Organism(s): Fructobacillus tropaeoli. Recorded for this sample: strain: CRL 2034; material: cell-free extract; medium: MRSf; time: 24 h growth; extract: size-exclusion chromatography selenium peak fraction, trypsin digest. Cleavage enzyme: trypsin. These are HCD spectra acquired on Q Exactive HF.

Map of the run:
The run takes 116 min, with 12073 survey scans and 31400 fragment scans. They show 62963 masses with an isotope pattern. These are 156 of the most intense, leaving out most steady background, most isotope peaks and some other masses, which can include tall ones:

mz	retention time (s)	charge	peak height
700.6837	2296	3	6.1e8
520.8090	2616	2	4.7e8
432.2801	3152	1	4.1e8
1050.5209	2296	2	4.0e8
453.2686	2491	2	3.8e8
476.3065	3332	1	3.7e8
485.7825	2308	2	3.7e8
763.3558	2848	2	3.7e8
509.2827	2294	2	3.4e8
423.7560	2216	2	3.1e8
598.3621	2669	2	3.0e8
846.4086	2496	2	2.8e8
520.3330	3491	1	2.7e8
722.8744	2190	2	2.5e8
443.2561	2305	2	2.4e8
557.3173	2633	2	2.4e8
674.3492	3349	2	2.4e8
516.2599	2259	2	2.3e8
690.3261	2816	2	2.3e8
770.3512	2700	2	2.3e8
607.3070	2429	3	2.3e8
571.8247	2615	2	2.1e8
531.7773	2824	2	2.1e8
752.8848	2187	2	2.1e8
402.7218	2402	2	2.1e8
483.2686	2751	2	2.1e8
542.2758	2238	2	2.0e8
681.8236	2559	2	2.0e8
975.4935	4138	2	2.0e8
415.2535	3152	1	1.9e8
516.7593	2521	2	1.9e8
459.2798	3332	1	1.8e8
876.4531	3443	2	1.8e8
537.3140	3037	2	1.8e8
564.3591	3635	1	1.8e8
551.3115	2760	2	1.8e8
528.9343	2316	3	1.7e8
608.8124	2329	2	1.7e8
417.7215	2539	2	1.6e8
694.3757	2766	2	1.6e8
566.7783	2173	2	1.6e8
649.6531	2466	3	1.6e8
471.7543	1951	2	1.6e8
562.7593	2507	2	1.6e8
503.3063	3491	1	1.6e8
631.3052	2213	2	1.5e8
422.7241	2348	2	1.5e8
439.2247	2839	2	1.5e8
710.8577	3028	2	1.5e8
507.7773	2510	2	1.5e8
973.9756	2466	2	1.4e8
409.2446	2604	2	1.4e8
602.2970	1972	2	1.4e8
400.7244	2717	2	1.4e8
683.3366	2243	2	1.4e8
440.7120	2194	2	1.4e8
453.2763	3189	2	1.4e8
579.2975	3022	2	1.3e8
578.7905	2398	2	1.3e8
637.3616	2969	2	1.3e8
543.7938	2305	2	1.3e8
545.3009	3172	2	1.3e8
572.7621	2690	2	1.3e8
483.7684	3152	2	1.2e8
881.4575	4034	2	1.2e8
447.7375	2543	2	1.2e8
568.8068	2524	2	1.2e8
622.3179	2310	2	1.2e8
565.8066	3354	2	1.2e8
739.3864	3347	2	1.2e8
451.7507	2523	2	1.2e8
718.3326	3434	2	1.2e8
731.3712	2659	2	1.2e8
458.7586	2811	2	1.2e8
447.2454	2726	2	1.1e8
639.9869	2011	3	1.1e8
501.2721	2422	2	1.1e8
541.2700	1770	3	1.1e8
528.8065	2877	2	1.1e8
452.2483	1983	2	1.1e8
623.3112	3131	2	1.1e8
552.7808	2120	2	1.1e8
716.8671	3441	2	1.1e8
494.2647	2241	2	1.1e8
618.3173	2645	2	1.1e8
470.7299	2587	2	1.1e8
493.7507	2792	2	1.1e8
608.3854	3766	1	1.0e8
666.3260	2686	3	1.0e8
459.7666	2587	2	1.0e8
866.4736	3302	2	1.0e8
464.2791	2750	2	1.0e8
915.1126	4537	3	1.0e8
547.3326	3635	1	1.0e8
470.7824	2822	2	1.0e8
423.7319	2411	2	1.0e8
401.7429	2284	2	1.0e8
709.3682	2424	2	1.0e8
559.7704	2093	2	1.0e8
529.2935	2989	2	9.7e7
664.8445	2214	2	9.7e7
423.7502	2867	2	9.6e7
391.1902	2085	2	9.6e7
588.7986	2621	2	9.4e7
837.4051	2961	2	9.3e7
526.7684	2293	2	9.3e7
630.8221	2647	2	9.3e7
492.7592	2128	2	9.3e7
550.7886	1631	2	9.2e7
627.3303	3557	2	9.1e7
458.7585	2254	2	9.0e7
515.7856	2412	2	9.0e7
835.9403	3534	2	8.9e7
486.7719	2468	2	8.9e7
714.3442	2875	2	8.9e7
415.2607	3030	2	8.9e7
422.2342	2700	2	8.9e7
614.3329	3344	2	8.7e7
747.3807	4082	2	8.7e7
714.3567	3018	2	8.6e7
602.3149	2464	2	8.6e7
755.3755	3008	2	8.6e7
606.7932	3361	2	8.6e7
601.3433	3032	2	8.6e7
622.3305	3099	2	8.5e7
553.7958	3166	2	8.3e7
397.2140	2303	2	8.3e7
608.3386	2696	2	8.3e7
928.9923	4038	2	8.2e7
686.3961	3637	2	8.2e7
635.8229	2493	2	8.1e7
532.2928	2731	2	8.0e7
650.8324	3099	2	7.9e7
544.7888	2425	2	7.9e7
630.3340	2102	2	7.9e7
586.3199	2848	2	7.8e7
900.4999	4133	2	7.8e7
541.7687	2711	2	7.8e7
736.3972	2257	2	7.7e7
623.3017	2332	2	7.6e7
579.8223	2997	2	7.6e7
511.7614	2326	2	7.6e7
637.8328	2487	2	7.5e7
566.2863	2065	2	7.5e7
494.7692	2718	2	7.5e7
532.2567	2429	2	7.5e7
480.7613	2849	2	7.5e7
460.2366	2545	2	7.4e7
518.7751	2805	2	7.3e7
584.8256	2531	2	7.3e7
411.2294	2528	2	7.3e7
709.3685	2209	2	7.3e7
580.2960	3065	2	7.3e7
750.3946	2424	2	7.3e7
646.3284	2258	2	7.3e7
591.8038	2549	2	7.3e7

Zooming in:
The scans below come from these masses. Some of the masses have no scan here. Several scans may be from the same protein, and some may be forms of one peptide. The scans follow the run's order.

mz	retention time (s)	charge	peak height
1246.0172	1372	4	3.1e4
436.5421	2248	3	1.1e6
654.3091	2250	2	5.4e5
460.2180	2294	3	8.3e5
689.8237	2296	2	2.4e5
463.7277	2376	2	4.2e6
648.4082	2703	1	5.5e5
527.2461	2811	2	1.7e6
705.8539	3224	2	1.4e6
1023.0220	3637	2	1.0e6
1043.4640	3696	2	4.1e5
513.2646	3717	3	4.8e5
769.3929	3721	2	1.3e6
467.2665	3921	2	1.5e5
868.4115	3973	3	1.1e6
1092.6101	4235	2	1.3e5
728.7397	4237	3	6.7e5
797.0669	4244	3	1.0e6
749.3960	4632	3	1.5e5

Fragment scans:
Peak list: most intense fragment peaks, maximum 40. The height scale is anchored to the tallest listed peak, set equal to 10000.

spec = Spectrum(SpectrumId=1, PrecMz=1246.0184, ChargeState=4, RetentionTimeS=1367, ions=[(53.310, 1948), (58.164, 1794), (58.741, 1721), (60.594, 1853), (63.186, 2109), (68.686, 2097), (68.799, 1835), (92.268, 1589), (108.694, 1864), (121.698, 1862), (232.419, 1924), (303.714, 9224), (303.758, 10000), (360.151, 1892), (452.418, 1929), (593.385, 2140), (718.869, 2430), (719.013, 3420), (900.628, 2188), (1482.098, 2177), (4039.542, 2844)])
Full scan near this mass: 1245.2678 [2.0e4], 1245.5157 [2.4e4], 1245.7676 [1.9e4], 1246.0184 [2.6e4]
What each peak is: nothing assigned
Candidates, best first: none found

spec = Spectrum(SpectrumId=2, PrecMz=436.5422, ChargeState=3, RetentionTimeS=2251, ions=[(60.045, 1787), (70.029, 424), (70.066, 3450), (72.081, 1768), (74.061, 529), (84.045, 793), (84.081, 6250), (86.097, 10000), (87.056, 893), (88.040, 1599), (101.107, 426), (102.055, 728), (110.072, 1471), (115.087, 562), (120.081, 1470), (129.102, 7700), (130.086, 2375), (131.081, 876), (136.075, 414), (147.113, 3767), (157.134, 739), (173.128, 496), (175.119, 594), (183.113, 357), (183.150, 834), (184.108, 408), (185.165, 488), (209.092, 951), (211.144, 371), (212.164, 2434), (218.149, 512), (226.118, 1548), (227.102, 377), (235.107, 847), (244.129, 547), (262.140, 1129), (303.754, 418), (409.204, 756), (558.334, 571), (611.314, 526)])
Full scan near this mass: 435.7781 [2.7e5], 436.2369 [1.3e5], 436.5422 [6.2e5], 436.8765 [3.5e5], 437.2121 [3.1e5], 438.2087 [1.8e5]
What each peak is: {"y1 +K": 147.113, "y1 2+": 74.061, "y2 +D": 262.140, "y3 +F": 409.204, "b2 +DK": 244.129, "y1-H2O": 129.102, "y1-NH3": 130.086, "b2-H2O": 226.118, "b2-NH3": 227.102, "a1": 88.040, "internal PL-CO": 183.150, "internal PL": 211.144, "immonium S": 60.045, "immonium P": 70.066, "immonium E-H2O": 84.045, "immonium K-NH3": 84.081, "immonium L/I": 86.097, "immonium N": 87.056, "immonium K": 101.107, "immonium E": 102.055, "immonium F": 120.081}
Candidates, best first:
- DKPLSDNEFDK 90%

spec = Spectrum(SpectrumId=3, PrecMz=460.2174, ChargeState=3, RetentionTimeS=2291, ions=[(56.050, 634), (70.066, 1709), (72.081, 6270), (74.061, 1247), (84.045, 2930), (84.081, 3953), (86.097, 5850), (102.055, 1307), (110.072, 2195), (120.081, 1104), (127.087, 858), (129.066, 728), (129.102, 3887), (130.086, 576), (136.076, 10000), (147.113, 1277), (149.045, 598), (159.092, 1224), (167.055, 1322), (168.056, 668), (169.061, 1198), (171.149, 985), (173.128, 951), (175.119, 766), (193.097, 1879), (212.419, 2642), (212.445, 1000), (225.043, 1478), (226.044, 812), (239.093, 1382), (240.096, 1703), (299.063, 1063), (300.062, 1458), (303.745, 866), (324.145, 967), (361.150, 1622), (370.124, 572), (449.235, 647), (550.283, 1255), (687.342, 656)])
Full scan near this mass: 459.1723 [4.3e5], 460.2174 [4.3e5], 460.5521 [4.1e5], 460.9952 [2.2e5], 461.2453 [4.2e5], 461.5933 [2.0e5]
What each peak is: {"y1 +K": 147.113, "y1 2+": 74.061, "y5": 449.235, "y6 +T": 550.283, "y7 +H": 687.342, "y1-H2O": 129.102, "y1-NH3": 130.086, "b2-H2O": 169.061, "a1": 102.055, "immonium V": 72.081, "immonium E-H2O": 84.045, "immonium K-NH3": 84.081, "immonium H": 110.072, "immonium Y": 136.076, "immonium W": 159.092}
Candidates, best first:
- EGGYVWHTTGSGK 90%

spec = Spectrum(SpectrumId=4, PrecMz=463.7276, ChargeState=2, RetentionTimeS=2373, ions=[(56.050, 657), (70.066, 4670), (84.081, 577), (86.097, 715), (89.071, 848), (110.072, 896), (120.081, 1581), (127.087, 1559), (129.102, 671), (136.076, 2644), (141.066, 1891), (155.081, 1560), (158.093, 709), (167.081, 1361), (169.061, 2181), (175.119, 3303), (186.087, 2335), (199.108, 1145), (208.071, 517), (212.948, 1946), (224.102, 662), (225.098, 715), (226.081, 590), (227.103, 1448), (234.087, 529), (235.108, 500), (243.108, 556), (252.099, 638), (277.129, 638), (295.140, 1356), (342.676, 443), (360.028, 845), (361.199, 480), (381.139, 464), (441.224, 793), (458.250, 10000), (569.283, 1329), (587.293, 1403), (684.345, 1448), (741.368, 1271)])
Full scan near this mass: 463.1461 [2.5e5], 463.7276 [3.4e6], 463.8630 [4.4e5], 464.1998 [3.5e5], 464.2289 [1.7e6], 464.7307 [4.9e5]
What each peak is: {"y1 +R": 175.119, "y2 +W": 361.199, "y3 +P": 458.250, "y4 +E": 587.293, "y5 +P": 684.345, "y5 2+": 342.676, "y6 +G": 741.368, "b2 +AN": 186.087, "b3 +G": 243.108, "y3-NH3": 441.224, "y4-H2O": 569.283, "b2-NH3": 169.061, "b3-H2O": 225.098, "b3-NH3": 226.081, "a2": 158.093, "internal GP-CO": 127.087, "internal GP": 155.081, "internal PE-CO": 199.108, "internal PE": 227.103, "immonium P": 70.066}
Candidates, best first:
- ANGPEPWR 99%

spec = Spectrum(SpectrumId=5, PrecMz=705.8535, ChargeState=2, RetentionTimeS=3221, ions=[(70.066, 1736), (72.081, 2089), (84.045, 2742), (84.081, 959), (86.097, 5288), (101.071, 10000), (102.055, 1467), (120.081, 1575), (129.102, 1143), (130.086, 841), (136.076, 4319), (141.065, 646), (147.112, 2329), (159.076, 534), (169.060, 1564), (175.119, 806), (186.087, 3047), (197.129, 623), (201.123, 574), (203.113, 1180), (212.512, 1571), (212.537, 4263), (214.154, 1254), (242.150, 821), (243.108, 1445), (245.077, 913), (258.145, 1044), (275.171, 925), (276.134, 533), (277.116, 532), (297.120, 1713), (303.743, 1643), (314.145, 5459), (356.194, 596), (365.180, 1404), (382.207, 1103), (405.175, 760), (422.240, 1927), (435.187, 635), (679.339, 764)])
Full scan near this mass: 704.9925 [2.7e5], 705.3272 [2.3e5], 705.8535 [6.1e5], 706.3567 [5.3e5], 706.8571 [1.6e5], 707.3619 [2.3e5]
What each peak is: {"y1 +K": 147.112, "y2 +Q": 275.171, "y3 +F": 422.240, "y5 +EQ": 679.339, "b2 +AN": 186.087, "b3 +Q": 314.145, "y1-H2O": 129.102, "y1-NH3": 130.086, "y2-NH3": 258.145, "b2-NH3": 169.060, "b3-NH3": 297.120, "internal NQL": 356.194, "internal FEQ": 405.175, "internal SAFE": 435.187, "immonium E-H2O": 84.045, "immonium K-NH3": 84.081, "immonium L/I": 86.097, "immonium Q": 101.071, "immonium E": 102.055, "immonium F": 120.081}
Candidates, best first:
- ANQLSAFEQFQK 99%

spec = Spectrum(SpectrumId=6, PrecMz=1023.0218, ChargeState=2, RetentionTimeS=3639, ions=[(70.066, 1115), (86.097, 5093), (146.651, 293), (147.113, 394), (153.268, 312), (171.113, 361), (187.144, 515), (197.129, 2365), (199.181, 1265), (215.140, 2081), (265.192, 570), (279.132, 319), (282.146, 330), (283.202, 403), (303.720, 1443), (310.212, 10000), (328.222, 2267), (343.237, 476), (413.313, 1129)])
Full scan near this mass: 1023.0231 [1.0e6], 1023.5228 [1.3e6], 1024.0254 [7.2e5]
What each peak is: {"y1 +K": 147.113, "y3 +PV": 343.237, "b2 +IT": 215.140, "b3 +L": 328.222, "b2-H2O": 197.129, "b3-H2O": 310.212, "a2": 187.144, "immonium P": 70.066, "immonium L/I": 86.097}
Candidates, best first:
- ITLIPTTEEIEM(ox)GEEPVK 60%

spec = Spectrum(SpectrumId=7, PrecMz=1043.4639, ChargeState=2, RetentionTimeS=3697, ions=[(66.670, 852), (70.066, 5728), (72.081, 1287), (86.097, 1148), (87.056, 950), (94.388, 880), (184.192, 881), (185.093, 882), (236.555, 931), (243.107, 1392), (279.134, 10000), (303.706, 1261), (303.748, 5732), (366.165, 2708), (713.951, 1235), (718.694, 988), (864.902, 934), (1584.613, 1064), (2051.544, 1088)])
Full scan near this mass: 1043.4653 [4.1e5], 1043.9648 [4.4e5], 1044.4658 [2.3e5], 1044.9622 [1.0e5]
What each peak is: {"y2 +PY": 279.134, "y3 +S": 366.165, "b3 +GAN": 243.107, "internal SP": 185.093, "immonium P": 70.066, "immonium V": 72.081, "immonium L/I": 86.097, "immonium N": 87.056}
Candidates, best first:
- GANLMQAYDNEVGAGTQSPY 60%

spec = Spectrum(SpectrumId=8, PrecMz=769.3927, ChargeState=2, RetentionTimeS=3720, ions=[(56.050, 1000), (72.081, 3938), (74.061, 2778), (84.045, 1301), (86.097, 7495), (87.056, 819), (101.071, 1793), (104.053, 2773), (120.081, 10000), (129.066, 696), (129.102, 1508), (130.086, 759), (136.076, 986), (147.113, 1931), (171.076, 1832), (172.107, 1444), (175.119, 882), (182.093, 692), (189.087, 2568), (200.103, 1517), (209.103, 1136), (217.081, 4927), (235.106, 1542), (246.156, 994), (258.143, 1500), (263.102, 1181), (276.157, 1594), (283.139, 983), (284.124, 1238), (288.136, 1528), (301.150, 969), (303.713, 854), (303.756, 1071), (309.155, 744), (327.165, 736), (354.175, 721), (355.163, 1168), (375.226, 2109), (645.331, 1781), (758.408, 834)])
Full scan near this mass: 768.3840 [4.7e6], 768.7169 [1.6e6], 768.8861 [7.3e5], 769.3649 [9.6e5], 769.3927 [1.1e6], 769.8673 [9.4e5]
What each peak is: {"y1 +R": 175.119, "y2 +A": 246.156, "y6": 645.331, "y7 +L": 758.408, "b2 +QA": 200.103, "b3 +T": 301.150, "b2-H2O": 182.093, "b3-H2O": 283.139, "b3-NH3": 284.124, "b4-H2O": 354.175, "b4-NH3": 355.163, "a1": 101.071, "a2": 172.107, "immonium V": 72.081, "immonium T": 74.061, "immonium E-H2O": 84.045, "immonium L/I": 86.097, "immonium N": 87.056, "immonium F": 120.081}
Candidates, best first:
- QATAFNFLGNVEAR 90%

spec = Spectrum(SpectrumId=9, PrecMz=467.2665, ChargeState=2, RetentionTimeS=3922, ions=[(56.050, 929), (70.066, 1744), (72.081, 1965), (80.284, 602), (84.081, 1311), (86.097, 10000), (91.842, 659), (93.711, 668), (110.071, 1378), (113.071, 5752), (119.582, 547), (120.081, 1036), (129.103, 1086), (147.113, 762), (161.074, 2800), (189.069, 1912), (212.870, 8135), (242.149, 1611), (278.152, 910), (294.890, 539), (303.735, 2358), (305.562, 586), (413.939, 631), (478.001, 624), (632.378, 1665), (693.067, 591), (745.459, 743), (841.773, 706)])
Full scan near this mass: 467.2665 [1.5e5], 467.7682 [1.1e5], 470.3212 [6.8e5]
What each peak is: {"y1 +K": 147.113, "y2 +M": 278.152, "y6": 632.378, "y7 +L": 745.459, "b2 +GM": 189.069, "y1-H2O": 129.103, "a2": 161.074, "internal LGA": 242.149, "immonium K-NH3": 84.081, "immonium L/I": 86.097}
Candidates, best first:
- GMLGALLMK 80%

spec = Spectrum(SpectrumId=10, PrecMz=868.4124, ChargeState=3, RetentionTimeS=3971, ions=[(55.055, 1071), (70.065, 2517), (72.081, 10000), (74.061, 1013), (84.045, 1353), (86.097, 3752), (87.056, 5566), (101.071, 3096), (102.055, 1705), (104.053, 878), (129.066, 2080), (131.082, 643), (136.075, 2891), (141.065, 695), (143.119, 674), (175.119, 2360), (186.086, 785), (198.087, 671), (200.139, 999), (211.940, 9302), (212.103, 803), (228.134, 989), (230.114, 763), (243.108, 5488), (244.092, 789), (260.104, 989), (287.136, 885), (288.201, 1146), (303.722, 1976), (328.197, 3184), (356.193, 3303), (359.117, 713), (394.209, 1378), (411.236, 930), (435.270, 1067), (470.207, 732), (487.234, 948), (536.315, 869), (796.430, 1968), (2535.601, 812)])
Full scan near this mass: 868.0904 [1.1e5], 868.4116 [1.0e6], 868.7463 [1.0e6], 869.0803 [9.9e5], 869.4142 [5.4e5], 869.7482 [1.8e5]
What each peak is: {"y1 +R": 175.119, "y2 +L": 288.201, "y3 +F": 435.270, "y4 +T": 536.315, "y6 +PY": 796.430, "b2 +GA": 129.066, "b3 +N": 243.108, "b4 +L": 356.193, "b5 +M": 487.234, "b5-NH3": 470.207, "a2": 101.071, "a4": 328.197, "internal AN": 186.086, "internal NL-CO": 200.139, "internal TQ-H2O": 212.103, "internal NL": 228.134, "internal TQ": 230.114, "internal NE": 244.092, "internal MQ": 260.104, "internal GTQ": 287.136, "internal DNE": 359.117, "immonium P": 70.065, "immonium V": 72.081, "immonium T": 74.061, "immonium E-H2O": 84.045, "immonium L/I": 86.097, "immonium N": 87.056, "immonium E": 102.055, "immonium M": 104.053, "immonium Y": 136.075}
Candidates, best first:
- GANLMQAYDNEVGAGTQSPYTFLR 90%

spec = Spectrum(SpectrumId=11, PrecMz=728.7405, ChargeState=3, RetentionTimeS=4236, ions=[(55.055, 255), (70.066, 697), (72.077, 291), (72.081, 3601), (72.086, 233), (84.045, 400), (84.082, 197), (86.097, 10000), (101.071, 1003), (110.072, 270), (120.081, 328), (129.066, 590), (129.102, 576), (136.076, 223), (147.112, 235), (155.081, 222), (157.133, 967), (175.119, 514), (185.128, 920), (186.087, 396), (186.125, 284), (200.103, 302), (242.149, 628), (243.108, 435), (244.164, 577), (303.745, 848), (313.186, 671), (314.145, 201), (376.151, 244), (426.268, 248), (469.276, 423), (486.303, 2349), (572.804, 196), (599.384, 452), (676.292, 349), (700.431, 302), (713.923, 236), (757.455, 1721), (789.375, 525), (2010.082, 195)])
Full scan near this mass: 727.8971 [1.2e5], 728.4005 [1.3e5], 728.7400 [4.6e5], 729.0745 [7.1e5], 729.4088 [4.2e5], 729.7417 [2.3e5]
What each peak is: {"y1 +R": 175.119, "y4 +PLT": 486.303, "y5 +L": 599.384, "y6 +T": 700.431, "y7 +G": 757.455, "b6": 676.292, "b7 +L": 789.375, "b21": 2010.082, "y3-H2O 2+": 186.125, "y4-NH3": 469.276, "internal AG": 129.066, "internal LA-CO": 157.133, "internal LA": 185.128, "internal GAG": 186.087, "internal AQ": 200.103, "internal QL": 242.149, "internal GAGG": 243.108, "internal AQL": 313.186, "internal PYD": 376.151, "internal AQLL": 426.268, "immonium P": 70.066, "immonium V": 72.081, "immonium Q-NH3": 84.045, "immonium L/I": 86.097, "immonium Q": 101.071, "immonium Y": 136.076}
Candidates, best first:
- TPYDAQLLLAGAGGVGTLPLTR 90%

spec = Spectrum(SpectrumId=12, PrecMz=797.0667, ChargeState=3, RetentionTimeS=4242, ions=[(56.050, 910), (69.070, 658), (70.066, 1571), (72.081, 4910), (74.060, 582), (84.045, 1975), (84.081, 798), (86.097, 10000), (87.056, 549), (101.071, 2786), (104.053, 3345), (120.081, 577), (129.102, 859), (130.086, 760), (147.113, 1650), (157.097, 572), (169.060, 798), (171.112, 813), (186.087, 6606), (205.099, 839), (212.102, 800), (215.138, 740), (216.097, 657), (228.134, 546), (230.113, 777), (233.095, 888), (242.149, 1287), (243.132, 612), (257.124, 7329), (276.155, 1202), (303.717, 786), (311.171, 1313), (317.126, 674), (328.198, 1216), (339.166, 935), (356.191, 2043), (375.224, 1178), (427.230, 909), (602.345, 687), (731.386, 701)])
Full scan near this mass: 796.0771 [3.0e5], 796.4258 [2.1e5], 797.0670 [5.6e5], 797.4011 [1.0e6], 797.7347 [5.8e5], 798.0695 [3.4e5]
What each peak is: {"y1 +K": 147.113, "y1 2+": 74.060, "y2 +E": 276.155, "y3 +V": 375.224, "y5 +NL": 602.345, "y6 +E": 731.386, "b2 +AN": 186.087, "b3 +A": 257.124, "b4 +V": 356.191, "b5 +A": 427.230, "y1-H2O": 129.102, "y1-NH3": 130.086, "b2-NH3": 169.060, "b4-NH3": 339.166, "a4": 328.198, "internal AV": 171.112, "internal TM-CO": 205.099, "internal QT-H2O": 212.102, "internal NT": 216.097, "internal VQ": 228.134, "internal QT": 230.113, "internal TM": 233.095, "internal QI": 242.149, "internal MGQ": 317.126, "immonium V": 72.081, "immonium E-H2O": 84.045, "immonium K-NH3": 84.081, "immonium L/I": 86.097, "immonium N": 87.056, "immonium Q": 101.071, "immonium M": 104.053}
Candidates, best first:
- ANAVANTMGQIQTMVQENLVEK 90%

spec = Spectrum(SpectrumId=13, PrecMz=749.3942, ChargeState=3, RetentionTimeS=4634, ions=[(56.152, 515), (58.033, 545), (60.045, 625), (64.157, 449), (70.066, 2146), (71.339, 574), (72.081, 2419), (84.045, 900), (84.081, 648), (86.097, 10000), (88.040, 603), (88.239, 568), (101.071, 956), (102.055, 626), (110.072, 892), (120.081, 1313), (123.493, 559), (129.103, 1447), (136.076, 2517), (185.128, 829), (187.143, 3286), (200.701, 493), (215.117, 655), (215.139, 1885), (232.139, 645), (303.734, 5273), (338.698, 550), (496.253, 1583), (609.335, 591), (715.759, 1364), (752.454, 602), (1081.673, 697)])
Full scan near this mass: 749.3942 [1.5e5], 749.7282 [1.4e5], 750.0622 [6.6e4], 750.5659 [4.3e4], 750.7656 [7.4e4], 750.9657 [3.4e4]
What each peak is: nothing assigned
Candidates, best first: unassigned

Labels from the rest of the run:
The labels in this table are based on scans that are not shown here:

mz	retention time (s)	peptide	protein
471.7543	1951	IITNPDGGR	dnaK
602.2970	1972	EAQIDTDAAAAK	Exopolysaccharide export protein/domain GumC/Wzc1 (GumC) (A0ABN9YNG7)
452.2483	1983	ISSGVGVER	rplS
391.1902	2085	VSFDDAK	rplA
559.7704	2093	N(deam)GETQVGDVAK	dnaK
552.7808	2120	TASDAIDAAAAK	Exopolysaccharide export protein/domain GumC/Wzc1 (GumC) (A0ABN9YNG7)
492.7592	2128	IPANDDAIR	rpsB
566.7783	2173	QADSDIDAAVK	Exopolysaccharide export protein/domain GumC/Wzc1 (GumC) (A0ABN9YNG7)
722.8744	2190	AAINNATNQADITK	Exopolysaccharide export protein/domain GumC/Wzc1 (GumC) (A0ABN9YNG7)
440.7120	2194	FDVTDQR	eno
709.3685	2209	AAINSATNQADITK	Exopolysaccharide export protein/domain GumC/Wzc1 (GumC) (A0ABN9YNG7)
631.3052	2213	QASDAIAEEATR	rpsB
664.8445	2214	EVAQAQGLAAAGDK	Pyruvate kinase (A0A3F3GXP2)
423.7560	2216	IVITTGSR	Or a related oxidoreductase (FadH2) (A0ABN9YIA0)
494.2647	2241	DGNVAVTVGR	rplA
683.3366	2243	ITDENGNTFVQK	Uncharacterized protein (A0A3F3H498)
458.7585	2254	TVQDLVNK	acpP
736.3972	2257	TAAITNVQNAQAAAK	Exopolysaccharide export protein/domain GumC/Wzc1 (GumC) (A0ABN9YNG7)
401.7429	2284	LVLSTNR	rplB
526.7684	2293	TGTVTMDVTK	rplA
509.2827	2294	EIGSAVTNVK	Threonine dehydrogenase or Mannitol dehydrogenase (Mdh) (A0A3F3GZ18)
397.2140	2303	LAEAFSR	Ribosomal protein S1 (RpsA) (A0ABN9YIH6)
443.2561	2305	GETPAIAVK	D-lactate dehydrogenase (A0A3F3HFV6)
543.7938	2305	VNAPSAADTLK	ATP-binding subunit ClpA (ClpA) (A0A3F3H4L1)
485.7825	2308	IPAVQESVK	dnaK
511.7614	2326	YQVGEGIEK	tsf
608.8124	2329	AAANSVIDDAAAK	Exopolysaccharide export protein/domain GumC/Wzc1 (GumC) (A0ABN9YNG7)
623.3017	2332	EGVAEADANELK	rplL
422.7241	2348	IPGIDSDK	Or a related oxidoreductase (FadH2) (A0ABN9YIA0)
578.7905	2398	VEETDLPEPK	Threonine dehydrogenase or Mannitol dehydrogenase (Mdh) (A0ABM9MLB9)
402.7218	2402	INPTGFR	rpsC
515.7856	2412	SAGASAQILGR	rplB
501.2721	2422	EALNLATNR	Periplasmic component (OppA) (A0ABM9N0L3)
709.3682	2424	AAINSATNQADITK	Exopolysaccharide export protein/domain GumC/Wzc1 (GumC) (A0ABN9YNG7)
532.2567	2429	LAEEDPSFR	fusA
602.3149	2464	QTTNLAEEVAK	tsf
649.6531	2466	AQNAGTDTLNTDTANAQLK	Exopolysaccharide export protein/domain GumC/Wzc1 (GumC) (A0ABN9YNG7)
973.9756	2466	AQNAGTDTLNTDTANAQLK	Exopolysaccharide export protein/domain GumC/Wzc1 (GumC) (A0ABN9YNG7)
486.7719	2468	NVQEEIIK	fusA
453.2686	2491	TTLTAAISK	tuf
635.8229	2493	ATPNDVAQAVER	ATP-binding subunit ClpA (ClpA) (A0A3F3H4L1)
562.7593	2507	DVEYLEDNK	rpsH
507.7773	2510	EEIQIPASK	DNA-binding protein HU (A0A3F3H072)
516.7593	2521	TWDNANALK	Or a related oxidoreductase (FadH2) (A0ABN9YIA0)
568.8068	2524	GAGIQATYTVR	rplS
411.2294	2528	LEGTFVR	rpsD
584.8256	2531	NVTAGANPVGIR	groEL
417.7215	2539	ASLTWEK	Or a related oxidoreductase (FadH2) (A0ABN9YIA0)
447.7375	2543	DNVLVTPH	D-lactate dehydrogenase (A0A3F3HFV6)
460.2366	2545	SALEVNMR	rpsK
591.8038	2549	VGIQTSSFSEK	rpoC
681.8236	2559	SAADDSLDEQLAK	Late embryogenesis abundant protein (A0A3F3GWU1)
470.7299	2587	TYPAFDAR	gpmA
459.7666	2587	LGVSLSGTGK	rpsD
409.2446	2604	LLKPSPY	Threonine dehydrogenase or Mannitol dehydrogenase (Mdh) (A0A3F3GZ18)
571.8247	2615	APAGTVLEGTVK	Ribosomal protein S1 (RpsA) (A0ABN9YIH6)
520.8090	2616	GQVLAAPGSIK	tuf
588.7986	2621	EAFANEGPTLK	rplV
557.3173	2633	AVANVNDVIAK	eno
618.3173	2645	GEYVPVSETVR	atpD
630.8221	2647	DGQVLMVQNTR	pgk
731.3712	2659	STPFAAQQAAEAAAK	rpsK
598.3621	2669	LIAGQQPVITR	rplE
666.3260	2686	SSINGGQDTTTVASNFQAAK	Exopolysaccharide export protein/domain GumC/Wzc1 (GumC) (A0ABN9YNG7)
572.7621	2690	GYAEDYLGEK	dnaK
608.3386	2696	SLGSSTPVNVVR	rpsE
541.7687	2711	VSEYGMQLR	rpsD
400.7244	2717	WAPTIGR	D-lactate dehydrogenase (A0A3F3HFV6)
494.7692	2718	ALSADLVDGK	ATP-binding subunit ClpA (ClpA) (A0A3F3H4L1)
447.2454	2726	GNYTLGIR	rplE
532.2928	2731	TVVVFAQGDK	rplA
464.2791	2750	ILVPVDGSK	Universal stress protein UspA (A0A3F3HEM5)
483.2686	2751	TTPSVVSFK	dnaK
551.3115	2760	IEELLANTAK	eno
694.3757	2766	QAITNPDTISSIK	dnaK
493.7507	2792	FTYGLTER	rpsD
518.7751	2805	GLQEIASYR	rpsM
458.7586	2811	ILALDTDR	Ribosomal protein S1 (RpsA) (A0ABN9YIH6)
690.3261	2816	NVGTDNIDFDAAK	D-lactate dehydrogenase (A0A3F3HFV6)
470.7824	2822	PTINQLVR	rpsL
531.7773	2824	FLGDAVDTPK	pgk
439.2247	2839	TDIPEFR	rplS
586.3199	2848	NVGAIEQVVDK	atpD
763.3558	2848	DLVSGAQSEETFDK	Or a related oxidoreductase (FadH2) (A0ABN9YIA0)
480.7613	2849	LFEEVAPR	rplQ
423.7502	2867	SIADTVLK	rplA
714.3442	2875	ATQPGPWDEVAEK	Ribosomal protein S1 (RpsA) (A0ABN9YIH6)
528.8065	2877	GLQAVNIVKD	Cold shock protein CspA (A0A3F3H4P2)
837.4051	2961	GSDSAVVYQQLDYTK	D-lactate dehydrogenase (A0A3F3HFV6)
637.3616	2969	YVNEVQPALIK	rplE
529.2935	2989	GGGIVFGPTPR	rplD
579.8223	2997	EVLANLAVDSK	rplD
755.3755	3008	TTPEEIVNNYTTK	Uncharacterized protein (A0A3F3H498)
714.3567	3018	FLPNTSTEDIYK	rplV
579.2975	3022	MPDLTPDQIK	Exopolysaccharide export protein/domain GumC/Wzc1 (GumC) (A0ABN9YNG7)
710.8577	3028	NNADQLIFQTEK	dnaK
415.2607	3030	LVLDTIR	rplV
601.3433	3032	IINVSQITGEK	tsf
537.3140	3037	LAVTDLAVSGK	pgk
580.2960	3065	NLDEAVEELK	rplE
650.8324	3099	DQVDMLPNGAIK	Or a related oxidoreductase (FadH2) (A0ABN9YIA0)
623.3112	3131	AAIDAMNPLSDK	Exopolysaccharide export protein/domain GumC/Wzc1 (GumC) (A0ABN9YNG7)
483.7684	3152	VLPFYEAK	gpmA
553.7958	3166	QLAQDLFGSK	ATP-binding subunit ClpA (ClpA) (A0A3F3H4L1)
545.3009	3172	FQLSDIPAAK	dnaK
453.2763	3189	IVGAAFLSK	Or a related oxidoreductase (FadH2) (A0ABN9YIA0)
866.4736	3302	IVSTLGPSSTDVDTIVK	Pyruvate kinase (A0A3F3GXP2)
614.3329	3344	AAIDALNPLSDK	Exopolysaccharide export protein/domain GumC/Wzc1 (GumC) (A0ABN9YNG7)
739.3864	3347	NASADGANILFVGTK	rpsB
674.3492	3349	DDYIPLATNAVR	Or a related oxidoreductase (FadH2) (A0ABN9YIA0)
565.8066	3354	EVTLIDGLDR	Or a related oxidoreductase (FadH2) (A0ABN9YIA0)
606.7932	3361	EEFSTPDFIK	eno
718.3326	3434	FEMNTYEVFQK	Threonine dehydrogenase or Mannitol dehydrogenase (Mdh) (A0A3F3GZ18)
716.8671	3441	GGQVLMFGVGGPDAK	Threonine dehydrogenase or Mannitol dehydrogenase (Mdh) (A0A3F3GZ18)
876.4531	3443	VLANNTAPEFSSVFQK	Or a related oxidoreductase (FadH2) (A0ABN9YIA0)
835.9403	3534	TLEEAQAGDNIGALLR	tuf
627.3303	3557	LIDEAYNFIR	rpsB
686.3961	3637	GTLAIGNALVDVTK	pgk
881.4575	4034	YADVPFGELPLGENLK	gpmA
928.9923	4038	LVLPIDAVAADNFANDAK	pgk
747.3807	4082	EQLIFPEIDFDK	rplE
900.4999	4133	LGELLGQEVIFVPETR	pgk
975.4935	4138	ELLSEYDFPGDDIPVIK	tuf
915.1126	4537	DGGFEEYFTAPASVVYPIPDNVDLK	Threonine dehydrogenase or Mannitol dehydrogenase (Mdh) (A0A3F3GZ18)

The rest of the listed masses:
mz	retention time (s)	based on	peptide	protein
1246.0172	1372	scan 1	no label	-
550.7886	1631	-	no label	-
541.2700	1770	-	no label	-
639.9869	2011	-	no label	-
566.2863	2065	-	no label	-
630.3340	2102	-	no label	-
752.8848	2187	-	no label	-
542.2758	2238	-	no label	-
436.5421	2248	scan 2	DKPLSDNEFDK	Type I restriction enzyme endonuclease subunit (A0ABM9MXR0)
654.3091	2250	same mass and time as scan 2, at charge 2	DKPLSDNEFDK	Type I restriction enzyme endonuclease subunit (A0ABM9MXR0)
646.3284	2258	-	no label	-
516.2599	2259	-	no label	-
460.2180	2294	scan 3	EGGYVWHTTGSGK	Type I restriction enzyme endonuclease subunit (A0ABM9MXR0)
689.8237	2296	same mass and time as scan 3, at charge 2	EGGYVWHTTGSGK	Type I restriction enzyme endonuclease subunit (A0ABM9MXR0)
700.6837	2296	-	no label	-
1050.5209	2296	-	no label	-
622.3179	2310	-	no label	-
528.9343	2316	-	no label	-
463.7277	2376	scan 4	ANGPEPWR	glyQ
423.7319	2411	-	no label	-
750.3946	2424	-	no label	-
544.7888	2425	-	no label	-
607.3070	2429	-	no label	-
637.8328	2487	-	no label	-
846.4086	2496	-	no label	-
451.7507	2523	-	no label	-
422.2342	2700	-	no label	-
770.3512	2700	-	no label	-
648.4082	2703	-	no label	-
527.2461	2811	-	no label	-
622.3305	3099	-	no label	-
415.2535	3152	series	probably a PEG-type polymer or detergent, in a series with steps of C2H4O	-
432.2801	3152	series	probably a PEG-type polymer or detergent, in a series with steps of C2H4O	-
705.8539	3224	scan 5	ANQLSAFEQFQK	Type I restriction enzyme endonuclease subunit (A0ABM9MXR0)
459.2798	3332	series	probably a PEG-type polymer or detergent, in a series with steps of C2H4O	-
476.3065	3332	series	probably a PEG-type polymer or detergent, in a series with steps of C2H4O	-
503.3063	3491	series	probably a PEG-type polymer or detergent, in a series with steps of C2H4O	-
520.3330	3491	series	probably a PEG-type polymer or detergent, in a series with steps of C2H4O	-
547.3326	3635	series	probably a PEG-type polymer or detergent, in a series with steps of C2H4O	-
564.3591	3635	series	probably a PEG-type polymer or detergent, in a series with steps of C2H4O	-
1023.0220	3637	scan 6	ITLIPTTEEIEM(ox)GEEPVK (uncertain)	plsX, if the peptide is right
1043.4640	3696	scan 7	GANLMQAYDNEVGAGTQSPY (uncertain)	glyQ, if the peptide is right
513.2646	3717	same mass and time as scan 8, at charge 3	QATAFNFLGNVEAR	plsX
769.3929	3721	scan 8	QATAFNFLGNVEAR	plsX
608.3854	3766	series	probably a PEG-type polymer or detergent, in a series with steps of C2H4O	-
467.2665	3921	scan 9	GMLGALLMK (uncertain)	plsX, if the peptide is right
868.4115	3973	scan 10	GANLMQAYDNEVGAGTQSPYTFLR	glyQ
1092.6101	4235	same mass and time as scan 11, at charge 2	TPYDAQLLLAGAGGVGTLPLTR	Type I restriction enzyme endonuclease subunit (A0ABM9MXR0)
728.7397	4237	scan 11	TPYDAQLLLAGAGGVGTLPLTR	Type I restriction enzyme endonuclease subunit (A0ABM9MXR0)
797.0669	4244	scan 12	ANAVANTMGQIQTMVQENLVEK	plsX
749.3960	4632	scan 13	no label	-

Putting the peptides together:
- Scans 2, 3, 5 and 11: 4 peptides of Type I restriction enzyme endonuclease subunit (R53137_KAKDMLNK_01138, A0ABM9MXR0). These scans cover residues 51-61, 71-92, 158-169 and 285-297 of its 1004 residues.
- Scans 4 and 10: 2 peptides of Glycine--tRNA ligase alpha subunit (glyQ, A0A3F3H1P4). These scans cover residues 23-54 of its 315 residues. Scan 7 may belong here too.
- Scans 8 and 12: 2 peptides of Phosphate acyltransferase (plsX, A0A3F3HE58). These scans cover residues 200-213 and 303-324 of its 343 residues. Scans 6 and 9 may belong here too.